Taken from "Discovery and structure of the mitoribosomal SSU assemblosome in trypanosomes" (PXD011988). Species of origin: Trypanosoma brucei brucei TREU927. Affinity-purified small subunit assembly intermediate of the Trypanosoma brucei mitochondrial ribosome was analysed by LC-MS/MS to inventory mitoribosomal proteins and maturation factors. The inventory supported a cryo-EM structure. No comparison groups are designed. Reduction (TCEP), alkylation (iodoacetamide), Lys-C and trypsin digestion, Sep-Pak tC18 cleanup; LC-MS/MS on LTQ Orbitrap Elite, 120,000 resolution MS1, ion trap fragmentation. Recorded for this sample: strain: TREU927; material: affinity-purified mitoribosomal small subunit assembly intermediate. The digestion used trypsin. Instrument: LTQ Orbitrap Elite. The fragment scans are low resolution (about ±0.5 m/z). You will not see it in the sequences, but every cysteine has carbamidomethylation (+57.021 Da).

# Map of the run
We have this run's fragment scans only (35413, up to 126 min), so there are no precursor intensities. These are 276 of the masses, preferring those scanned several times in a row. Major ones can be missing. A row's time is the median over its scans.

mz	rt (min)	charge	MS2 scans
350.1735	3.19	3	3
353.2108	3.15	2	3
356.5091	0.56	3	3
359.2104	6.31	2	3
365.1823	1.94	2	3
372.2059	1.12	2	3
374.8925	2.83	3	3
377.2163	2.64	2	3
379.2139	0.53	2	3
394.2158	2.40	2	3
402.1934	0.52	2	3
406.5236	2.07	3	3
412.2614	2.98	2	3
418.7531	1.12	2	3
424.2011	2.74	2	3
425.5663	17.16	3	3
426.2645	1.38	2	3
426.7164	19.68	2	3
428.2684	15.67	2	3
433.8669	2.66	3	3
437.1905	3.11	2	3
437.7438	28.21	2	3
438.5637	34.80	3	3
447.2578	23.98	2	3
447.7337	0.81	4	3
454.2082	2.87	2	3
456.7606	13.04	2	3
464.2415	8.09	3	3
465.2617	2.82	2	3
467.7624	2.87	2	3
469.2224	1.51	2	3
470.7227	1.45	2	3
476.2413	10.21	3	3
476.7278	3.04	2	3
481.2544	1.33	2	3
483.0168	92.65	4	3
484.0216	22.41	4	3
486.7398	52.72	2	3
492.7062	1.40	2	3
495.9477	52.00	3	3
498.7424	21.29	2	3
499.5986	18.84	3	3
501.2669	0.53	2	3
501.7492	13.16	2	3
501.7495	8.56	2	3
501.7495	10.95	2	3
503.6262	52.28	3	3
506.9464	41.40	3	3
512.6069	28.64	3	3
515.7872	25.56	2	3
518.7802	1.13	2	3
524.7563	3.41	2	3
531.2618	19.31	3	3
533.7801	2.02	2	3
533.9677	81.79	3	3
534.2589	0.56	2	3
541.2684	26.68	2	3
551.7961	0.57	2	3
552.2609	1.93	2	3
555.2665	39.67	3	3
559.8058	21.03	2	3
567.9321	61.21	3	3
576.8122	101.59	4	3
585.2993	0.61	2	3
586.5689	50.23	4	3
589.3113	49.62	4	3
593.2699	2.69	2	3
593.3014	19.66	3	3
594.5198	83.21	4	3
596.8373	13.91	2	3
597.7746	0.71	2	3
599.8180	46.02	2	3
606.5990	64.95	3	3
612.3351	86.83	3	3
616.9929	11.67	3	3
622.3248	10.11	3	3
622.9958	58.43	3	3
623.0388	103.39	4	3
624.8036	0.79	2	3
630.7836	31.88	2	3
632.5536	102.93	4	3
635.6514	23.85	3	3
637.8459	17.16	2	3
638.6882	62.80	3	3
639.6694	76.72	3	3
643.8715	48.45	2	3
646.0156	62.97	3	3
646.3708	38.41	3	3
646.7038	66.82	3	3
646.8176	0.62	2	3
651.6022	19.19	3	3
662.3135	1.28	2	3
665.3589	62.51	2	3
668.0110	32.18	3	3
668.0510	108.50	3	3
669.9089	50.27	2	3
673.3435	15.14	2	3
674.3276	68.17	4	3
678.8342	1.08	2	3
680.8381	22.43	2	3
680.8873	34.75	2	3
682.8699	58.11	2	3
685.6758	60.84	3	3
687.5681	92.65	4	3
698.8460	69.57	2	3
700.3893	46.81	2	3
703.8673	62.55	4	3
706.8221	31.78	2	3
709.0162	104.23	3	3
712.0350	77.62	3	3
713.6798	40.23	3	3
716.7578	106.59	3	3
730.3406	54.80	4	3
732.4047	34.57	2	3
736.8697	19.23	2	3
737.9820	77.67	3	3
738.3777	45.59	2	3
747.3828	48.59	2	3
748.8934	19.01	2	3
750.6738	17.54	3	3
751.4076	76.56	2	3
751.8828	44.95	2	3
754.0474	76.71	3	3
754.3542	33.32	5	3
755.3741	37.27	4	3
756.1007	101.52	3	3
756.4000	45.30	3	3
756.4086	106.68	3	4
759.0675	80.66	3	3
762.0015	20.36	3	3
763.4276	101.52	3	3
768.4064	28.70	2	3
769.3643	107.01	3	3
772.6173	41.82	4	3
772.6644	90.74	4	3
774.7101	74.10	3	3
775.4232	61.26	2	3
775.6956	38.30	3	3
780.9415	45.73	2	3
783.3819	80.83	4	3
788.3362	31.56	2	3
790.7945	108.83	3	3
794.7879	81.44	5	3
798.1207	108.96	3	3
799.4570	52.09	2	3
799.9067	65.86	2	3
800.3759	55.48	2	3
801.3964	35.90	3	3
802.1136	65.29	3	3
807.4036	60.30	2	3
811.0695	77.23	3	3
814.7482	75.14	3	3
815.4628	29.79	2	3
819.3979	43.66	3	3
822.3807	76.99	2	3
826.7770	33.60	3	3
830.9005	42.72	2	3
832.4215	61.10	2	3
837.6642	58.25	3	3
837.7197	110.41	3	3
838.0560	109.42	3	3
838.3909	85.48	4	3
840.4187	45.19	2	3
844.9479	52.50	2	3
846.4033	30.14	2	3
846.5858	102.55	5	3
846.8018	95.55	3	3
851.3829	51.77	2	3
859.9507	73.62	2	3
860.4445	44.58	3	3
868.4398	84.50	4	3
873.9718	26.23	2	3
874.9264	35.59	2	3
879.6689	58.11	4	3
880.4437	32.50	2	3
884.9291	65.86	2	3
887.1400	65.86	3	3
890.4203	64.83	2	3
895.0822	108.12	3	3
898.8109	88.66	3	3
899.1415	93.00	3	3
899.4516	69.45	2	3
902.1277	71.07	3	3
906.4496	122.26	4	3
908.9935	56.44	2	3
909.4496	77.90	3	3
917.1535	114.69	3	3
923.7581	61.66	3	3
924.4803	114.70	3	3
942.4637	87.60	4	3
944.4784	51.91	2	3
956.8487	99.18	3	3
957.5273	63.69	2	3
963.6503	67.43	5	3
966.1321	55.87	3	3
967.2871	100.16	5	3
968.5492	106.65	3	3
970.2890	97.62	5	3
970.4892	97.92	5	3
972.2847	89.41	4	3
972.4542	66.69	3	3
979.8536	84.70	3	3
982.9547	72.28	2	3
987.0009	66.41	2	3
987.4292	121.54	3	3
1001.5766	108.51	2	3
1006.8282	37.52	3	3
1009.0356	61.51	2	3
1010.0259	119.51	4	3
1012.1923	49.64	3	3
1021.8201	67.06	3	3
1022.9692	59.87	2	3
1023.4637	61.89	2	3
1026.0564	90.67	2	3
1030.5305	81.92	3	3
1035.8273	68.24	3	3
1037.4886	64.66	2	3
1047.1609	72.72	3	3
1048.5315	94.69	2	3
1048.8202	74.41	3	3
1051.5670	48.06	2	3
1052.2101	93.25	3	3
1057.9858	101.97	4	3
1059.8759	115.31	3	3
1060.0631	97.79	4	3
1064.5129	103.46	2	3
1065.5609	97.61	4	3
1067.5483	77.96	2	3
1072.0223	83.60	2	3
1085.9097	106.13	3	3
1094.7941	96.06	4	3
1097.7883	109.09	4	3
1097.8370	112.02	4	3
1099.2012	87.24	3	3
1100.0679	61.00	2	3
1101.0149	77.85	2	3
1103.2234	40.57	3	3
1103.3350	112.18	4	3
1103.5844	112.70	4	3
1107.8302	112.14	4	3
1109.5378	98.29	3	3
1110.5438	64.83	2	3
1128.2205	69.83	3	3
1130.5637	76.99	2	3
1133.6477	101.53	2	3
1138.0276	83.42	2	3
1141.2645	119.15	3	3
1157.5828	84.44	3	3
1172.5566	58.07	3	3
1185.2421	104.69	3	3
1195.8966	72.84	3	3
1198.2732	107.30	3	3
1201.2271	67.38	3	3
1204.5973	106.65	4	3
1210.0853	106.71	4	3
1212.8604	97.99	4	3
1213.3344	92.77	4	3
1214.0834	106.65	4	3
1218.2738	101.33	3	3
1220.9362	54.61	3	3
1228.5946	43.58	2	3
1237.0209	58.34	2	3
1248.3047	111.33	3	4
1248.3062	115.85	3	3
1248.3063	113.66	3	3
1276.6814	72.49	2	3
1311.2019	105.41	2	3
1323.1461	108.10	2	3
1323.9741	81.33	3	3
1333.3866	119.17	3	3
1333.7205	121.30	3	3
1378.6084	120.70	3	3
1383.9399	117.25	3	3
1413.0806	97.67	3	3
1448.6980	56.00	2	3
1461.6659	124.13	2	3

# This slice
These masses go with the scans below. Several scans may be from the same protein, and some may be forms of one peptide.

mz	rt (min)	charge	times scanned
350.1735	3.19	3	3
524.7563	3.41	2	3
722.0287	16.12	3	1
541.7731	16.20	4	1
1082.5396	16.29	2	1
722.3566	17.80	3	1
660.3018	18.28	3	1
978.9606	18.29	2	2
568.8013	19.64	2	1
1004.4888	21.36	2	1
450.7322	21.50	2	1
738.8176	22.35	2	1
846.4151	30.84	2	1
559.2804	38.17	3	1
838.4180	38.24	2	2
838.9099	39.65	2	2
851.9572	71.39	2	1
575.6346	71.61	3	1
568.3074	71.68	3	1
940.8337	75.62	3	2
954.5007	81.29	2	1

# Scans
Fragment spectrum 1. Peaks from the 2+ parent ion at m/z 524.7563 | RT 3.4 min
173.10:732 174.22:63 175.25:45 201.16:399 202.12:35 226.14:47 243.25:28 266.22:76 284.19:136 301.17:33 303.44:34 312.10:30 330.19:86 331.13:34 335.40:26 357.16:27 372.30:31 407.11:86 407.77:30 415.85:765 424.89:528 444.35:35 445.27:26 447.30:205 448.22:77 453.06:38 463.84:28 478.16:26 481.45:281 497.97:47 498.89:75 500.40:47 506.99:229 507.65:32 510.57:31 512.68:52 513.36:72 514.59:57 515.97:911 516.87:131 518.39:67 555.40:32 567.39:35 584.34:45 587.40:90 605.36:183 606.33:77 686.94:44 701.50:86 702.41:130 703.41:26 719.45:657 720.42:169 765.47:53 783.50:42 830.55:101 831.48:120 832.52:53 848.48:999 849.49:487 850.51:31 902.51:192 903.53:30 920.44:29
Peak identities: 284.19 [y2]; 447.30 [y3]; 518.39 [y4]; 605.36 [y5]; 719.45 [y6]; 848.48 [y7]; 424.89 [y7 2+]; 481.45 [y8 2+]; 201.16 [b2]; 330.19 [b3]; 444.35 [b4]; 765.47 [b7]; 902.51 [b8]; 266.22 [y2-H2O]; 587.40 [y5-H2O]; 702.41 [y6-NH3]; 831.48 [y7-NH3]; 415.85 [y7-H2O 2+]; 513.36 [b5-H2O]; 584.34 [b6-H2O]; 173.10 [a2]; 515.97 [precursor-H2O 2+]; 448.22 [y3 iso1]; 606.33 [y5 iso1]; 703.41 [y6-NH3 iso1]; 720.42 [y6 iso1]; 832.52 [y7-NH3 iso1]; 849.49 [y7 iso1]; 903.53 [b8 iso1]
Assignment: SLENSAYHK (99%)

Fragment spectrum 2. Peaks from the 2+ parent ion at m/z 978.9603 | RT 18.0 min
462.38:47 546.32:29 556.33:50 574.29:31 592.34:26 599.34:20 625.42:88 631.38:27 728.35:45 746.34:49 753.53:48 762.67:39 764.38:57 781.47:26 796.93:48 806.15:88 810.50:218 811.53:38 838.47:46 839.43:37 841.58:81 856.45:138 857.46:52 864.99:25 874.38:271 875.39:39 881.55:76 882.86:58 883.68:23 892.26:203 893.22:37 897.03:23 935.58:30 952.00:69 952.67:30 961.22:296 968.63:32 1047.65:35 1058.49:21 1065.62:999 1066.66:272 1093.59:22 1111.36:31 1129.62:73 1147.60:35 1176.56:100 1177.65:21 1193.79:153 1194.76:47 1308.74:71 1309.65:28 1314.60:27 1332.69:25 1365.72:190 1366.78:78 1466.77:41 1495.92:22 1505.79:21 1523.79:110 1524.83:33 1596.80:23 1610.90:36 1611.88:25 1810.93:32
Peak identities: 462.38 [y4]; 625.42 [y5]; 753.53 [y6]; 810.50 [y7]; 881.55 [y8]; 968.63 [y9]; 1065.62 [y10]; 1193.79 [y11]; 1308.74 [y12]; 1365.72 [y13]; 1466.77 [y14]; 1523.79 [y15]; 1610.90 [y16]; 806.15 [y16 2+]; 841.58 [y17 2+]; 935.58 [y19 2+]; 592.34 [b7]; 764.38 [b9]; 1147.60 [b13]; 1332.69 [b15]; 1596.80 [b17]; 1810.93 [b19]; 1047.65 [y10-H2O]; 1505.79 [y15-H2O]; 574.29 [b7-H2O]; 631.38 [b8-H2O]; 746.34 [b9-H2O]; 874.38 [b10-H2O]; 1058.49 [b12-H2O]; 1129.62 [b13-H2O]; 1314.60 [b15-H2O]; 892.26 [y18 2+ or b10]; 1176.56 [a14 or y11-NH3]; 811.53 [y7 iso1]; 1066.66 [y10 iso1]; 1194.76 [y11 iso1]; 1309.65 [y12 iso1]; 1366.78 [y13 iso1]; 1524.83 [y15 iso1]; 1611.88 [y16 iso1]
Assignment: SSTASGTGDQPSAGQYTTLK (99%)

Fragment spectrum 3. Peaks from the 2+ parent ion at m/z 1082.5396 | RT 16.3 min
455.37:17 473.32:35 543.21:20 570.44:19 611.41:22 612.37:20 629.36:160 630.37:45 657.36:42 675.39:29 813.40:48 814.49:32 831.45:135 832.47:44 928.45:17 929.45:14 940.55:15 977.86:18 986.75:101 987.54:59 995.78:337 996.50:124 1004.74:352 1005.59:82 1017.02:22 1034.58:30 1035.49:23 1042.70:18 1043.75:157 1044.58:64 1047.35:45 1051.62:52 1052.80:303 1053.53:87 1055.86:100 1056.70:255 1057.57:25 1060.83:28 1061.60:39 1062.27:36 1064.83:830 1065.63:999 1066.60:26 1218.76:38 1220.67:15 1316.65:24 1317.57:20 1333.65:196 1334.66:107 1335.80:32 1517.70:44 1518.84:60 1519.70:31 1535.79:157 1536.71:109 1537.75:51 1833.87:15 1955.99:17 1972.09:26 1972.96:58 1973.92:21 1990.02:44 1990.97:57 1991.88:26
Peak identities: 629.36 [y5]; 831.45 [y7]; 1004.74 [y17 2+]; 543.21 [b4]; 1218.76 [b10]; 1333.65 [b11]; 1535.79 [b13]; 1833.87 [b16]; 611.41 [y5-H2O]; 813.40 [y7-H2O]; 928.45 [y8-H2O]; 1316.65 [b11-NH3]; 1517.70 [b13-H2O]; 1518.84 [b13-NH3]; 1972.09 [b17-H2O]; 1972.96 [b17-NH3]; 986.75 [b8-NH3 or b17-H2O 2+]; 995.78 [b17 2+ or y17-H2O 2+]; 630.37 [y5 iso1]; 832.47 [y7 iso1]; 1317.57 [b11-NH3 iso1]; 1334.66 [b11 iso1]; 1519.70 [b13-NH3 iso1]; 1536.71 [b13 iso1]; 1973.92 [b17-NH3 iso1]
Assignment: RQEEVVYVTNDSDQGLRR (98%)

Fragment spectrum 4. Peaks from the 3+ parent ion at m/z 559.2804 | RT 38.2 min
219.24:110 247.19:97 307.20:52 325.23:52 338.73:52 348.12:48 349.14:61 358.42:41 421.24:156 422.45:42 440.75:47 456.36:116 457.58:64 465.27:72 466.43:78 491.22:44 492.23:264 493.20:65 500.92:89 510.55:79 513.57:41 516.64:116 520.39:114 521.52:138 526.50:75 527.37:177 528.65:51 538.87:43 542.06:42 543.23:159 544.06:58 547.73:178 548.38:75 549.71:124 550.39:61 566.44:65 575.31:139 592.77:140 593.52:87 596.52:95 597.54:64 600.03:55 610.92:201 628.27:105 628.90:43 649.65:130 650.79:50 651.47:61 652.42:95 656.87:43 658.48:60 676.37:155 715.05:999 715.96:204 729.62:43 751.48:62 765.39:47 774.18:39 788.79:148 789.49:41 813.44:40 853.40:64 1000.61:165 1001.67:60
Peak identities: 421.24 [y3]; 492.23 [y4]; 676.37 [y6]; 440.75 [y8 2+]; 575.31 [y11 2+]; 610.92 [y12 2+]; 325.23 [b4]; 456.36 [b5]; 527.37 [b6]; 853.40 [b10]; 1000.61 [b11]; 500.92 [b11 2+]; 592.77 [b13 2+]; 628.27 [b14 2+]; 548.38 [b12-H2O 2+]; 493.20 [y4 iso1]; 1001.67 [b11 iso1]
Assignment: AGPVMAPATGFIAANCK (99%)

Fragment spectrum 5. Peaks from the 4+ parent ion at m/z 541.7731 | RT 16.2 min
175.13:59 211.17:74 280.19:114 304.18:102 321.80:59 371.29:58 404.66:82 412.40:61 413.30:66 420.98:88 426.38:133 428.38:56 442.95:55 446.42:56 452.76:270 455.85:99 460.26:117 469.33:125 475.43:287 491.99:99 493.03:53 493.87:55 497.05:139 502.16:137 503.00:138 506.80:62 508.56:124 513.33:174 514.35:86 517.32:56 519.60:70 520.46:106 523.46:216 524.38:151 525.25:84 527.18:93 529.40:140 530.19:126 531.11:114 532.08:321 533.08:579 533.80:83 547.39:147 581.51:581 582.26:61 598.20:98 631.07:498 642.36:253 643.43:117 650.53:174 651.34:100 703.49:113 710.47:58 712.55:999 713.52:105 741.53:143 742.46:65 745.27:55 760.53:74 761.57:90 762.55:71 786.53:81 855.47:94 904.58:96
Peak identities: 175.13 [y1]; 581.51 [y10 2+]; 631.07 [y11 2+]; 712.55 [y12 2+]; 475.43 [y12 3+]; 508.56 [y13 3+]; 642.36 [b5]; 321.80 [b5 2+]; 741.53 [b6]; 371.29 [b6 2+]; 904.58 [b7]; 452.76 [b7 2+]; 426.38 [y3-H2O]; 643.43 [b5 iso1]; 742.46 [b6 iso1]
Assignment: RQEEVVYVTNDSDQGLRR (90%)

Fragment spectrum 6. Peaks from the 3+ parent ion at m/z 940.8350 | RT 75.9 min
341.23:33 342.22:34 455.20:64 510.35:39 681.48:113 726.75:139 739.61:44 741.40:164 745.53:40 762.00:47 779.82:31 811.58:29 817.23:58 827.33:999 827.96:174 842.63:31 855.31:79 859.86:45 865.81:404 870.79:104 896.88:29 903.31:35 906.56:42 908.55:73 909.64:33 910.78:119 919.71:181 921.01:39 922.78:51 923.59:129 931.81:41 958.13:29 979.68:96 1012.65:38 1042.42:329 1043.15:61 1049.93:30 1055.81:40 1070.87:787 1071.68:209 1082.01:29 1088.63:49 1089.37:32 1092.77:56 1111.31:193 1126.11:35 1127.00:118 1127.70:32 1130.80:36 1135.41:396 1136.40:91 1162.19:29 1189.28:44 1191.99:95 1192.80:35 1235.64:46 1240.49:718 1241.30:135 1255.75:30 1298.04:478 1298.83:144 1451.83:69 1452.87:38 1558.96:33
Peak identities: 745.53 [y6]; 908.55 [y7]; 739.61 [y12 2+]; 870.79 [y14 2+]; 1042.42 [y17 2+]; 1070.87 [y18 2+]; 1135.41 [y19 2+]; 1191.99 [y20 2+]; 1240.49 [y21 2+]; 827.33 [y21 3+]; 1298.04 [y22 2+]; 865.81 [y22 3+]; 342.22 [b3]; 681.48 [b6]; 909.64 [y7 iso1]
Assignment: LLDPLEGPFVFDNVKVEYIQTVER (99%)

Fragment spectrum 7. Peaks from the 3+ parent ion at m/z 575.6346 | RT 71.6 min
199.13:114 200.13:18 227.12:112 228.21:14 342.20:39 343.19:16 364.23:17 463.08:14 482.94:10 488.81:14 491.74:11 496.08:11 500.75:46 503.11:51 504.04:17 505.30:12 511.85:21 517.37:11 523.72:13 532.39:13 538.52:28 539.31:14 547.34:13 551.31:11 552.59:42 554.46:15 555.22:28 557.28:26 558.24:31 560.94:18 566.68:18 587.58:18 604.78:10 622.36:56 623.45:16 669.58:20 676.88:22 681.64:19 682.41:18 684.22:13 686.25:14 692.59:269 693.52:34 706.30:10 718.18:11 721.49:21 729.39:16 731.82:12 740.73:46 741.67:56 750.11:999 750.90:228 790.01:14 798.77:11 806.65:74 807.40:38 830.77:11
Peak identities: 622.36 [y5]; 721.49 [y6]; 511.85 [y9 2+]; 692.59 [y12 2+]; 750.11 [y13 2+]; 806.65 [y14 2+]; 227.12 [b2]; 199.13 [a2]; 623.45 [y5 iso1]
Assignment: LLDPLEGPFVFDNVK plus a sodium ion in place of a proton (+21.982 Da), site not determined (90%)

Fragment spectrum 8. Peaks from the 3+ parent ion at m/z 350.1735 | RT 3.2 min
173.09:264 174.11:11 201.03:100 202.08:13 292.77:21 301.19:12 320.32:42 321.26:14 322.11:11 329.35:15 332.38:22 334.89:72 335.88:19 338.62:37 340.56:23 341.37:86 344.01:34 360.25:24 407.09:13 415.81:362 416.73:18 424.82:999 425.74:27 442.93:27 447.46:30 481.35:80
Same neutral mass as scan 1, in a different charge state and at about the same time. Recurring here: scan 1's b2, y7 2+ and y8 2+.
Peak identities: 360.25 [y6 2+]; 424.82 [y7 2+]; 481.35 [y8 2+]; 201.03 [b2]; 415.81 [y7-H2O 2+]; 173.09 [a2]
Assignment: SLENSAYHK (98%)

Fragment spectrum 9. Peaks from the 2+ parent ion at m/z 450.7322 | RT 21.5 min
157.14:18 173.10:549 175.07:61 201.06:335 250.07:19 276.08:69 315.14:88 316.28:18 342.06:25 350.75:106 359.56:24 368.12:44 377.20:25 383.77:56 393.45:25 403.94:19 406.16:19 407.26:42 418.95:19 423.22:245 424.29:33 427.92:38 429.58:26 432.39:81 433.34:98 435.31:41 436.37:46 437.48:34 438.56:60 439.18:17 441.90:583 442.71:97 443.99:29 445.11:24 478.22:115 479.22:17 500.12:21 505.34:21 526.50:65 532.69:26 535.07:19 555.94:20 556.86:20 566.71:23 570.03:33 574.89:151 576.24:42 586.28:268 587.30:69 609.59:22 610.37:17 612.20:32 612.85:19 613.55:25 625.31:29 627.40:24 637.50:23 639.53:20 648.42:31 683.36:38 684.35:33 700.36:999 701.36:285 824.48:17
Peak identities: 175.07 [y1]; 276.08 [y2]; 423.22 [y3]; 586.28 [y4]; 700.36 [y5]; 350.75 [y5 2+]; 201.06 [b2]; 315.14 [b3]; 478.22 [b4]; 625.31 [b5]; 683.36 [y5-NH3]; 173.10 [a2]; 441.90 [precursor-H2O 2+]; 424.29 [y3 iso1]; 479.22 [b4 iso1]; 587.30 [y4 iso1]; 701.36 [y5 iso1]
Assignment: SLNYFTR (99%)

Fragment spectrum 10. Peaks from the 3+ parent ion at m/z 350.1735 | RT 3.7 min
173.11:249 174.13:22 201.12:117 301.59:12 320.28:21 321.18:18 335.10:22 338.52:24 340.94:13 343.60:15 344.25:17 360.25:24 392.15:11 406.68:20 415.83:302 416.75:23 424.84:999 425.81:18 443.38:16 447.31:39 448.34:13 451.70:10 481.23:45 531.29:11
The same precursor as scan 8. Shared peaks include that scan's b2, y6 2+, y7 2+ and y8 2+.
Peak identities: 447.31 [y3]; 360.25 [y6 2+]; 424.84 [y7 2+]; 481.23 [y8 2+]; 201.12 [b2]; 415.83 [y7-H2O 2+]; 173.11 [a2]; 448.34 [y3 iso1]
Assignment: SLENSAYHK (99%)

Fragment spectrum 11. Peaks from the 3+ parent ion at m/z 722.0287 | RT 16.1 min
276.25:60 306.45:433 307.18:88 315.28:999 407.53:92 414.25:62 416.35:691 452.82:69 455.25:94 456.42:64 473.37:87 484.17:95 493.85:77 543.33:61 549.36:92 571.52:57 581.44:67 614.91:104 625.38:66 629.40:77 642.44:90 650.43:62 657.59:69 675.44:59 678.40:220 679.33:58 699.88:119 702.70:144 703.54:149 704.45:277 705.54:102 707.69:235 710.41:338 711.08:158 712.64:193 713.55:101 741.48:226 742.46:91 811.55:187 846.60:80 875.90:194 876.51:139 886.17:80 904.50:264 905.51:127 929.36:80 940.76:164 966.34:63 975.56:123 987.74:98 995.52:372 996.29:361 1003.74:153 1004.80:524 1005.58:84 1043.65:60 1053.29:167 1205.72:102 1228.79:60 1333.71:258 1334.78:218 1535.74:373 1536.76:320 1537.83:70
The same neutral mass as scan 3, in a different charge state and at about the same time. Recurring here: that scan's b4, b11, b13, y5 and y17 2+.
Peak identities: 629.40 [y5]; 315.28 [y5 2+]; 416.35 [y7 2+]; 581.44 [y10 2+]; 712.64 [y12 2+]; 811.55 [y14 2+]; 875.90 [y15 2+]; 940.76 [y16 2+]; 1004.80 [y17 2+]; 414.25 [b3]; 543.33 [b4]; 642.44 [b5]; 741.48 [b6]; 904.50 [b7]; 452.82 [b7 2+]; 1333.71 [b11]; 711.08 [b12 2+]; 1535.74 [b13]; 995.52 [b17 2+]; 703.54 [y12-H2O 2+]; 625.38 [b5-NH3]; 975.56 [a8]; 742.46 [b6 iso1]; 905.51 [b7 iso1]; 1334.78 [b11 iso1]; 1536.76 [b13 iso1]
Assignment: RQEEVVYVTNDSDQGLRR (99%)

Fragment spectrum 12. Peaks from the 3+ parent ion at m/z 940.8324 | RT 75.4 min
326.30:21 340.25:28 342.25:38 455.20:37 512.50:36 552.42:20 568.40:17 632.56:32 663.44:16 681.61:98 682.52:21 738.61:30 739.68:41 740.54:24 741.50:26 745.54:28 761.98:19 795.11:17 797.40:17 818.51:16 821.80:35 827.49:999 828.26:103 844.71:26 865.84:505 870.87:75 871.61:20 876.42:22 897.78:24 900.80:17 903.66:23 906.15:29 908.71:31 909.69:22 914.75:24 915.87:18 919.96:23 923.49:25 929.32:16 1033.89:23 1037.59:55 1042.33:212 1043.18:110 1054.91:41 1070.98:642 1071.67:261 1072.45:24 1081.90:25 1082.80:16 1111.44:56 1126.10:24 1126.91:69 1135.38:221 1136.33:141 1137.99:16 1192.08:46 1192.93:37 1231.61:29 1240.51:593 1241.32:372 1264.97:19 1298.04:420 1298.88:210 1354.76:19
The same precursor as scan 6. Shared peaks include scan 6's y12 2+, y17 2+, y18 2+, y19 2+, y21 2+, y21 3+, y22 2+ and y22 3+.
Peak identities: 632.56 [y5]; 745.54 [y6]; 908.71 [y7]; 1037.59 [y8]; 739.68 [y12 2+]; 919.96 [y15 2+]; 1042.33 [y17 2+]; 1070.98 [y18 2+]; 1135.38 [y19 2+]; 1240.51 [y21 2+]; 827.49 [y21 3+]; 1298.04 [y22 2+]; 865.84 [y22 3+]; 342.25 [b3]; 552.42 [b5]; 681.61 [b6]; 738.61 [b7]; 909.69 [y7 iso1]
Assignment: LLDPLEGPFVFDNVKVEYIQTVER (99%)

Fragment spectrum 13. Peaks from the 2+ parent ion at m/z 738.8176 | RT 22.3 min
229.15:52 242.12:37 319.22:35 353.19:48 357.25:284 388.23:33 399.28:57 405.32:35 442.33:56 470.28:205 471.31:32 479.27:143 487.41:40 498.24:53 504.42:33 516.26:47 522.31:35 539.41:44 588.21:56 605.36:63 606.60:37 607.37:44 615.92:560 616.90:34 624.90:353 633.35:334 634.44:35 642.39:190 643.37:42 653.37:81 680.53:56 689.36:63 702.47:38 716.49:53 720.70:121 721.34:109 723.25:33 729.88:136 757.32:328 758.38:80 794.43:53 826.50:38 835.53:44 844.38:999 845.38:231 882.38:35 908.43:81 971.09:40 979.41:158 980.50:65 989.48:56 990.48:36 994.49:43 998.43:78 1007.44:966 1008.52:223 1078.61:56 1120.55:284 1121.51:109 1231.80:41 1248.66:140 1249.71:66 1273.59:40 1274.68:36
Peak identities: 319.22 [y3]; 479.27 [y4]; 642.39 [y5]; 757.32 [y6]; 844.38 [y7]; 1007.44 [y8]; 504.42 [y8 2+]; 1120.55 [y9]; 1248.66 [y10]; 624.90 [y10 2+]; 689.36 [y11 2+]; 229.15 [b2]; 357.25 [b3]; 470.28 [b4]; 633.35 [b5]; 835.53 [b7]; 998.43 [b8]; 1273.59 [b10]; 989.48 [y8-H2O]; 615.92 [y10-H2O 2+]; 702.47 [b6-H2O]; 442.33 [a4]; 605.36 [a5]; 729.88 [precursor-H2O 2+]; 471.31 [b4 iso1]; 634.44 [b5 iso1]; 643.37 [y5 iso1]; 758.38 [y6 iso1]; 845.38 [y7 iso1]; 1008.52 [y8 iso1]; 1121.51 [y9 iso1]; 1249.71 [y10 iso1]; 1274.68 [b10 iso1]
Assignment: VEQLYSDYCDGK (99%)

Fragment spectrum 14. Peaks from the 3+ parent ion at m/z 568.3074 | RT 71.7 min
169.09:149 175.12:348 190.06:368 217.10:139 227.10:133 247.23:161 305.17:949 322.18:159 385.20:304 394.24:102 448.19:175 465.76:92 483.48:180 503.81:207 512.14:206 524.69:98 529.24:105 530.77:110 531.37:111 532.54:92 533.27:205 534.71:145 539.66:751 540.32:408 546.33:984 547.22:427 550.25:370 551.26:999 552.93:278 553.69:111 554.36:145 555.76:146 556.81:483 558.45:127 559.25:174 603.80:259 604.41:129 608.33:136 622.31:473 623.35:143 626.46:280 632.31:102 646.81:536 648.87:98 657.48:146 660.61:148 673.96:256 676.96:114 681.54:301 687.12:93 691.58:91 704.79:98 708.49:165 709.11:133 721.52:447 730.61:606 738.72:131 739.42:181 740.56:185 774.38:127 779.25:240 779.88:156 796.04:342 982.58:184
Relative to scan 7, the neutral mass is about 21.98 Da lighter. The peaks in common include that scan's b2, y5, y6 and y9 2+.
Peak identities: 622.31 [y5]; 721.52 [y6]; 483.48 [y8 2+]; 512.14 [y9 2+]; 227.10 [b2]; 982.58 [b9]; 779.25 [b14 2+]; 604.41 [y5-H2O]; 681.54 [b6 or y12 2+]; 623.35 [y5 iso1]
Assignment: LLDPLEGPFVFDNVK (90%)

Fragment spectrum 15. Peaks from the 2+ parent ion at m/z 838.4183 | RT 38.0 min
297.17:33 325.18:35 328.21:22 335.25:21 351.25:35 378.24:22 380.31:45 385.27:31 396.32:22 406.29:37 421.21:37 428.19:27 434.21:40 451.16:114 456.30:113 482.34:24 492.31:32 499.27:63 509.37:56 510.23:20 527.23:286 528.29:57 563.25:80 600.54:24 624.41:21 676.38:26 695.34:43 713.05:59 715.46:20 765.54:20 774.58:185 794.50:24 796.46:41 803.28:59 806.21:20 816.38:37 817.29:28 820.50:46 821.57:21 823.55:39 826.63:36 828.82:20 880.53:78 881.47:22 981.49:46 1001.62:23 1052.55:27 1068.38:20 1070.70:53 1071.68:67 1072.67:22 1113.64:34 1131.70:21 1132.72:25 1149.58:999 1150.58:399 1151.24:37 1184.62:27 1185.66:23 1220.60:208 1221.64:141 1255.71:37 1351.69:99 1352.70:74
Same neutral mass as scan 4, in a different charge state and at about the same time. The peaks in common include that scan's b4, b5, b6, y3, y4 and y6.
Peak identities: 421.21 [y3]; 492.31 [y4]; 563.25 [y5]; 676.38 [y6]; 823.55 [y7]; 880.53 [y8]; 981.49 [y9]; 1052.55 [y10]; 1149.58 [y11]; 1220.60 [y12]; 1351.69 [y13]; 774.58 [y15 2+]; 325.18 [b4]; 456.30 [b5]; 527.23 [b6]; 624.41 [b7]; 695.34 [b8]; 796.46 [b9]; 1113.64 [b12]; 1184.62 [b13]; 1255.71 [b14]; 509.37 [b6-H2O]; 297.17 [a4]; 428.19 [a5]; 499.27 [a6]; 528.29 [b6 iso1]; 881.47 [y8 iso1]; 1150.58 [y11 iso1]; 1185.66 [b13 iso1]; 1221.64 [y12 iso1]
Assignment: AGPVMAPATGFIAANCK (99%)

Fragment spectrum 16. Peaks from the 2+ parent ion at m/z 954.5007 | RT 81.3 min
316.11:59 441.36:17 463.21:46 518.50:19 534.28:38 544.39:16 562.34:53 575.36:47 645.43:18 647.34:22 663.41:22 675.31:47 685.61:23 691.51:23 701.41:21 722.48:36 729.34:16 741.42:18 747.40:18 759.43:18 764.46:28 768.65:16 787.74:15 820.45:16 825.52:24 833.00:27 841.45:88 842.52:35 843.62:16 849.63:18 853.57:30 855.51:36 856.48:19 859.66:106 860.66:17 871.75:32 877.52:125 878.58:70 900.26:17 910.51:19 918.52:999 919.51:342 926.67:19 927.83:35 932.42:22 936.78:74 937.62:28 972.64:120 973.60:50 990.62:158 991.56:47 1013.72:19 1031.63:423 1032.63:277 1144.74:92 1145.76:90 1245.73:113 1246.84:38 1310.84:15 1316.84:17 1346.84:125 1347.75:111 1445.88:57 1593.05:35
Peak identities: 575.36 [y6]; 722.48 [y7]; 918.52 [y9]; 1031.63 [y10]; 1144.74 [y11]; 1245.73 [y12]; 1346.84 [y13]; 1445.88 [y14]; 1593.05 [y15]; 316.11 [b2]; 463.21 [b3]; 562.34 [b4]; 663.41 [b5]; 764.46 [b6]; 877.52 [b7]; 990.62 [b8]; 859.66 [b7-H2O]; 972.64 [b8-H2O]; 534.28 [a4]; 860.66 [b7-H2O iso1]; 878.58 [b7 iso1]; 919.51 [y9 iso1]; 991.56 [b8 iso1]; 1032.63 [y10 iso1]; 1246.84 [y12 iso1]; 1347.75 [y13 iso1]
Assignment: WEFVTTLLPVFGGNEAK (99%)

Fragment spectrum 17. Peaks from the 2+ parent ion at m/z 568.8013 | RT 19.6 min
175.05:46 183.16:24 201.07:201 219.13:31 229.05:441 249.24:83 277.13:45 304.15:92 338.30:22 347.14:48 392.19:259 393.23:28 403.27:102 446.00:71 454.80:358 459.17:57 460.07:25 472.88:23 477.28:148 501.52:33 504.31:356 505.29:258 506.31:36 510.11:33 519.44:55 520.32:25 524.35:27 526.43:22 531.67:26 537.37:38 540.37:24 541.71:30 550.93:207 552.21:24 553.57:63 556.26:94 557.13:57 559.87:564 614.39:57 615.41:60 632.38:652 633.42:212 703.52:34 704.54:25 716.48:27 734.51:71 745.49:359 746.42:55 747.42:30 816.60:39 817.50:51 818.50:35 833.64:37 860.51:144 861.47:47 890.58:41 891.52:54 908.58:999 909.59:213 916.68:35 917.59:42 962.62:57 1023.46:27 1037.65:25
Compared with scan 12, this peptide measures about 1683.89 Da lighter. The peaks in common include scan 12's y5, y6, y7 and y8.
Peak identities: 175.05 [y1]; 304.15 [y2]; 403.27 [y3]; 504.31 [y4]; 632.38 [y5]; 745.49 [y6]; 908.58 [y7]; 454.80 [y7 2+]; 1037.65 [y8]; 229.05 [b2]; 392.19 [b3]; 734.51 [b6]; 962.62 [b8]; 614.39 [y5-H2O]; 890.58 [y7-H2O]; 891.52 [y7-NH3]; 716.48 [b6-H2O]; 201.07 [a2]; 477.28 [a4]; 559.87 [precursor-H2O 2+]; 393.23 [b3 iso1]; 746.42 [y6 iso1]; 909.59 [y7 iso1]
Assignment: VEYIQTVER (99%)

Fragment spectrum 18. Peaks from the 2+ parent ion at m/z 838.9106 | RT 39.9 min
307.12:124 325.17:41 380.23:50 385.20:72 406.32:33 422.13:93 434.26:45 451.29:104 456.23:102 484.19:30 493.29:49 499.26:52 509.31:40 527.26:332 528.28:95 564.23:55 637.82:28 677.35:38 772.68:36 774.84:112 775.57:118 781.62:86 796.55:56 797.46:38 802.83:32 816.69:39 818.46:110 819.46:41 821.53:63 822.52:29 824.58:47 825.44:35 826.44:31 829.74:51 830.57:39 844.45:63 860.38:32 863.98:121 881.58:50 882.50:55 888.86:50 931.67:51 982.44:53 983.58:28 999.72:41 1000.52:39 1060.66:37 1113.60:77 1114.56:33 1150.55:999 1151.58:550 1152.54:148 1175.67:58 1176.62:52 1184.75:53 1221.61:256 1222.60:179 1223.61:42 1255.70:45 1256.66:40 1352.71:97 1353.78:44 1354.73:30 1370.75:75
Compared with scan 15, this peptide measures about 0.98 Da heavier. Recurring here: that scan's b4, b5, b6, b9, b12, b13, b14 and y15 2+.
Peak identities: 307.12 [y2]; 422.13 [y3]; 493.29 [y4]; 564.23 [y5]; 1150.55 [y11]; 1221.61 [y12]; 774.84 [y15 2+]; 325.17 [b4]; 456.23 [b5]; 527.26 [b6]; 796.55 [b9]; 1000.52 [b11]; 1113.60 [b12]; 1184.75 [b13]; 1255.70 [b14]; 1370.75 [b15]; 509.31 [b6-H2O]; 499.26 [a6]; 1352.71 [y13 or b15-H2O]; 528.28 [b6 iso1]; 1114.56 [b12 iso1]; 1151.58 [y11 iso1]; 1222.60 [y12 iso1]; 1256.66 [b14 iso1]
Assignment: AGPVMAPATGFIAAN[Deamidated]CK (99%)

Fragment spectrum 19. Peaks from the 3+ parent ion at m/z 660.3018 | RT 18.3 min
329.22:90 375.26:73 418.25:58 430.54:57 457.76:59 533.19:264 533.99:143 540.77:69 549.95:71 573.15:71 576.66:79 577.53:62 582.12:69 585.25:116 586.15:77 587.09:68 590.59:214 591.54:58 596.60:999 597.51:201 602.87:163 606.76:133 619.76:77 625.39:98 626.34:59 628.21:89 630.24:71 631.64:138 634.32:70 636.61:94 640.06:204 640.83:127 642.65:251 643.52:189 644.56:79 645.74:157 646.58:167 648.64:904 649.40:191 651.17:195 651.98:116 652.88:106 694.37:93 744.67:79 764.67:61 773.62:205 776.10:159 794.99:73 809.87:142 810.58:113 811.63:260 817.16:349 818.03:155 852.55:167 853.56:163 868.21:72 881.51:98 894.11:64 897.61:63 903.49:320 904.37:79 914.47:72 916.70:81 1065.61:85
Compared with scan 2, this peptide measures about 21.98 Da heavier. Shared peaks include scan 2's y5, y7, y8 and y10. Moved by the same mass, divided by the ion's charge: that scan's y16 2+ to 817.16, y17 2+ to 852.55.
Peak identities: 625.39 [y5]; 810.58 [y7]; 881.51 [y8]; 1065.61 [y10]; 533.19 [y10 2+]; 694.37 [y13 2+]; 773.62 [y15 2+]; 817.16 [y16 2+]; 852.55 [y17 2+]; 914.47 [b10]; 457.76 [b10 2+]; 549.95 [b12 2+]; 585.25 [b13 2+]; 809.87 [b17 2+]; 329.22 [b4-H2O]; 540.77 [b12-H2O 2+]
Assignment: SSTASGTGDQPSAGQYTTLK, carrying a sodium ion in place of a proton (+21.982 Da) at an undetermined site (90%)

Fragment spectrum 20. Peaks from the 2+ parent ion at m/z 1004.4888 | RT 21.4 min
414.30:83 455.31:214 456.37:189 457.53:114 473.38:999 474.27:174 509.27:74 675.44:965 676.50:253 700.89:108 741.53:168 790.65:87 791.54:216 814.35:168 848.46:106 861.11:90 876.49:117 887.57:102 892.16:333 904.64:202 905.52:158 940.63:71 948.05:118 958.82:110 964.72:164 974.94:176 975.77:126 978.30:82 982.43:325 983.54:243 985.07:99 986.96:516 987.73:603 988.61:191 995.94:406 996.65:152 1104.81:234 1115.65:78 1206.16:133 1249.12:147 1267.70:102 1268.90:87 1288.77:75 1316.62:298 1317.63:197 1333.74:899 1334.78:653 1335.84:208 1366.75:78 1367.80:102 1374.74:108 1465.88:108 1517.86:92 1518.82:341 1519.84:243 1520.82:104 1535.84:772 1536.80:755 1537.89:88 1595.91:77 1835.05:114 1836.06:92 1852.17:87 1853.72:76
Against scan 11, this peptide measures about 156.10 Da lighter. Shared peaks include that scan's b3, b6, b11 and b13. Moved by the same mass: that scan's y5 to 473.38 (y4 here).
Peak identities: 473.38 [y4]; 675.44 [y6]; 790.65 [y7]; 1267.70 [y11]; 1366.75 [y12]; 1465.88 [y13]; 1852.17 [y16]; 414.30 [b3]; 741.53 [b6]; 1333.74 [b11]; 1535.84 [b13]; 861.11 [b15 2+]; 1835.05 [y16-NH3]; 1517.86 [b13-H2O]; 1518.82 [b13-NH3]; 887.57 [b7-NH3 or y8-NH3]; 904.64 [b7 or y8]; 1104.81 [b9 or y10]; 995.94 [precursor-H2O 2+]; 474.27 [y4 iso1]; 676.50 [y6 iso1]; 1268.90 [y11 iso1]; 1334.78 [b11 iso1]; 1519.84 [b13-NH3 iso1]; 1536.80 [b13 iso1]; 1836.06 [y16-NH3 iso1]
Assignment: RQEEVVYVTNDSDQGLR (99%)

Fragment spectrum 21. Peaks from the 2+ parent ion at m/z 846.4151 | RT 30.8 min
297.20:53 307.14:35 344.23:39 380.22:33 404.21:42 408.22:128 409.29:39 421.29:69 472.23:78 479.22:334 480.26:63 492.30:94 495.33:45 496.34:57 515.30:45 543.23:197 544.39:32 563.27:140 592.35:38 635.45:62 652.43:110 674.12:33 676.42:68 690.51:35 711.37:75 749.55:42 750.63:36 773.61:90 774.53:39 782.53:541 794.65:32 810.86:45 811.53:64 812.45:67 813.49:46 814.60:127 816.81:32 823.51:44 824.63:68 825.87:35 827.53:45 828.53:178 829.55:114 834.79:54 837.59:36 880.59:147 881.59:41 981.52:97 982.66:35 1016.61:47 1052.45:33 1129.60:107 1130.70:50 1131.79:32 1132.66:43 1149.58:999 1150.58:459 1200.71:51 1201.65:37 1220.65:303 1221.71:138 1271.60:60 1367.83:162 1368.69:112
Compared with scan 15, this peptide measures about 15.99 Da heavier. Shared peaks include that scan's y4, y5, y6, y7, y8, y9, y11 and y12. Shifted by that mass: that scan's b5 to 472.23, b6 to 543.23, b8 to 711.37, b9 to 812.45, b12 to 1129.60.
Peak identities: 421.29 [y3]; 492.30 [y4]; 563.27 [y5]; 676.42 [y6]; 823.51 [y7]; 880.59 [y8]; 981.52 [y9]; 1149.58 [y11]; 1220.65 [y12]; 782.53 [y15 2+]; 472.23 [b5]; 543.23 [b6]; 711.37 [b8]; 812.45 [b9]; 1016.61 [b11]; 1129.60 [b12]; 1200.71 [b13]; 1271.60 [b14]; 404.21 [y3-NH3]; 1132.66 [y11-NH3]; 773.61 [y15-H2O 2+]; 297.20 [a4]; 515.30 [a6]; 1367.83 [y13 or b15-H2O]; 837.59 [precursor-H2O 2+]; 544.39 [b6 iso1]; 881.59 [y8 iso1]; 982.66 [y9 iso1]; 1130.70 [b12 iso1]; 1150.58 [y11 iso1]; 1201.65 [b13 iso1]; 1221.71 [y12 iso1]
Assignment: AGPVM[Oxidation]APATGFIAANCK (99%)

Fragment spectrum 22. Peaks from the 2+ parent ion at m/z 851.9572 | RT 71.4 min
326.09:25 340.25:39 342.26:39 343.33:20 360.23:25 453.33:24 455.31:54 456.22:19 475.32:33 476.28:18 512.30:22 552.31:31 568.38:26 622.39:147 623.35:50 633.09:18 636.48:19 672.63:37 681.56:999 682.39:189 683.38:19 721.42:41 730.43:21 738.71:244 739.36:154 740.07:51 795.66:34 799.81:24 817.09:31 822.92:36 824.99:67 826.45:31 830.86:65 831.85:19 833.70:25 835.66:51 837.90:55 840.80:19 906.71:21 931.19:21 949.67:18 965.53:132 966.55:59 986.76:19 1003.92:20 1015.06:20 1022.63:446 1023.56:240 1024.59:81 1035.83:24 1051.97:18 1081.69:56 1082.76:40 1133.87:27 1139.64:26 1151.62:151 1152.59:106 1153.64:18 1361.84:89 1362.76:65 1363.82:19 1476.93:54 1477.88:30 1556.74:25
Against scan 7, this peptide measures about 21.98 Da lighter. Shared peaks include that scan's y5 and y6. Moved by the same mass, divided by the ion's charge: scan 7's y13 2+ to 739.36, y14 2+ to 795.66.
Peak identities: 360.23 [y3]; 475.32 [y4]; 622.39 [y5]; 721.42 [y6]; 965.53 [y8]; 1022.63 [y9]; 1151.62 [y10]; 1361.84 [y12]; 1476.93 [y13]; 739.36 [y13 2+]; 795.66 [y14 2+]; 552.31 [b5]; 681.56 [b6]; 835.66 [b8]; 1081.69 [b10]; 1556.74 [b14]; 623.35 [y5 iso1]; 682.39 [b6 iso1]; 966.55 [y8 iso1]; 1023.56 [y9 iso1]; 1082.76 [b10 iso1]; 1152.59 [y10 iso1]; 1362.76 [y12 iso1]; 1477.88 [y13 iso1]
Assignment: LLDPLEGPFVFDNVK (99%)

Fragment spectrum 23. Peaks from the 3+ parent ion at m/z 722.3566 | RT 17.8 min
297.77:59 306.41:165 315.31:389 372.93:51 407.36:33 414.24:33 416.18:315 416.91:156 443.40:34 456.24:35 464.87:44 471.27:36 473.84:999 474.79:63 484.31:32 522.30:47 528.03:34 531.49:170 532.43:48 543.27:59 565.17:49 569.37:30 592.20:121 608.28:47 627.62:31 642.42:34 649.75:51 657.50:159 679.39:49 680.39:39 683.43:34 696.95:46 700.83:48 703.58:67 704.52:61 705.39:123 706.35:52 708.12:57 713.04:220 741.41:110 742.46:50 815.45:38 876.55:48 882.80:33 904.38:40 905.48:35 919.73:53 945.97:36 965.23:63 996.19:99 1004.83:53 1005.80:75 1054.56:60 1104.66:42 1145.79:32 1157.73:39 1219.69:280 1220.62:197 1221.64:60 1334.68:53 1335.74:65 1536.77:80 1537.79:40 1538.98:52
Compared with scan 11, this peptide measures about 0.98 Da heavier. Recurring here: scan 11's b3, b4, b5, b6, b7, y5 2+, y7 2+ and y12 2+.
Peak identities: 315.31 [y5 2+]; 372.93 [y6 2+]; 416.18 [y7 2+]; 473.84 [y8 2+]; 531.49 [y9 2+]; 713.04 [y12 2+]; 414.24 [b3]; 543.27 [b4]; 642.42 [b5]; 741.41 [b6]; 904.38 [b7]; 1104.66 [b9]; 1219.69 [b10]; 1334.68 [b11]; 1536.77 [b13]; 484.31 [y4-NH3]; 306.41 [y5-H2O 2+]; 996.19 [b17 2+ or y17-H2O 2+]; 742.46 [b6 iso1]; 1220.62 [b10 iso1]; 1537.79 [b13 iso1]
Assignment: RQEEVVYVTN[Deamidated]DSDQGLRR (99%)

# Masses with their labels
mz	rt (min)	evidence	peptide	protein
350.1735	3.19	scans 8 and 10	SLENSAYHK	Tb08.5H5.480
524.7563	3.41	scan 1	SLENSAYHK	Tb08.5H5.480
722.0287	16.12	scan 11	RQEEVVYVTNDSDQGLRR	Tb08.5H5.480
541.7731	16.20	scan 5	RQEEVVYVTNDSDQGLRR	Tb08.5H5.480
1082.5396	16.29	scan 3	RQEEVVYVTNDSDQGLRR	Tb08.5H5.480
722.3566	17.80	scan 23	RQEEVVYVTN[Deamidated]DSDQGLRR	Tb08.5H5.480
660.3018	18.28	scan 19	SSTASGTGDQPSAGQYTTLK plus a sodium ion in place of a proton (+21.982 Da), site not determined	Tb08.5H5.480
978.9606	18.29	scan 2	SSTASGTGDQPSAGQYTTLK	Tb08.5H5.480
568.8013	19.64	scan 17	VEYIQTVER	Tb08.5H5.480
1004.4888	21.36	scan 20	RQEEVVYVTNDSDQGLR	Tb08.5H5.480
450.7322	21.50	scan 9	SLNYFTR	Tb08.5H5.480
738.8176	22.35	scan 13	VEQLYSDYCDGK	Tb08.5H5.480
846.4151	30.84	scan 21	AGPVM[Oxidation]APATGFIAANCK	Tb08.5H5.480
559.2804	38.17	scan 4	AGPVMAPATGFIAANCK	Tb08.5H5.480
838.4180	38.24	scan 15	AGPVMAPATGFIAANCK	Tb08.5H5.480
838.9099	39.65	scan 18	AGPVMAPATGFIAAN[Deamidated]CK	Tb08.5H5.480
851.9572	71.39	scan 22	LLDPLEGPFVFDNVK	Tb08.5H5.480
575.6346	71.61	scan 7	LLDPLEGPFVFDNVK with a sodium ion in place of a proton (+21.982 Da); the site is not settled	Tb08.5H5.480
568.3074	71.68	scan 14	LLDPLEGPFVFDNVK	Tb08.5H5.480
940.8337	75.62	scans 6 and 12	LLDPLEGPFVFDNVKVEYIQTVER	Tb08.5H5.480
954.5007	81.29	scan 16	WEFVTTLLPVFGGNEAK	Tb08.5H5.480

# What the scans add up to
- Scans 1, 2, 3, 4, 5, 6, 7, 8, 9, 10, 11, 12, 13, 14, 15, 16, 17, 18, 19, 20, 21, 22 and 23: 11 peptides of Uncharacterized protein (Tb08.5H5.480, Q57UJ2). These scans cover residues 1407-1435, 1474-1517 and 1525-1575 of its 1788 residues.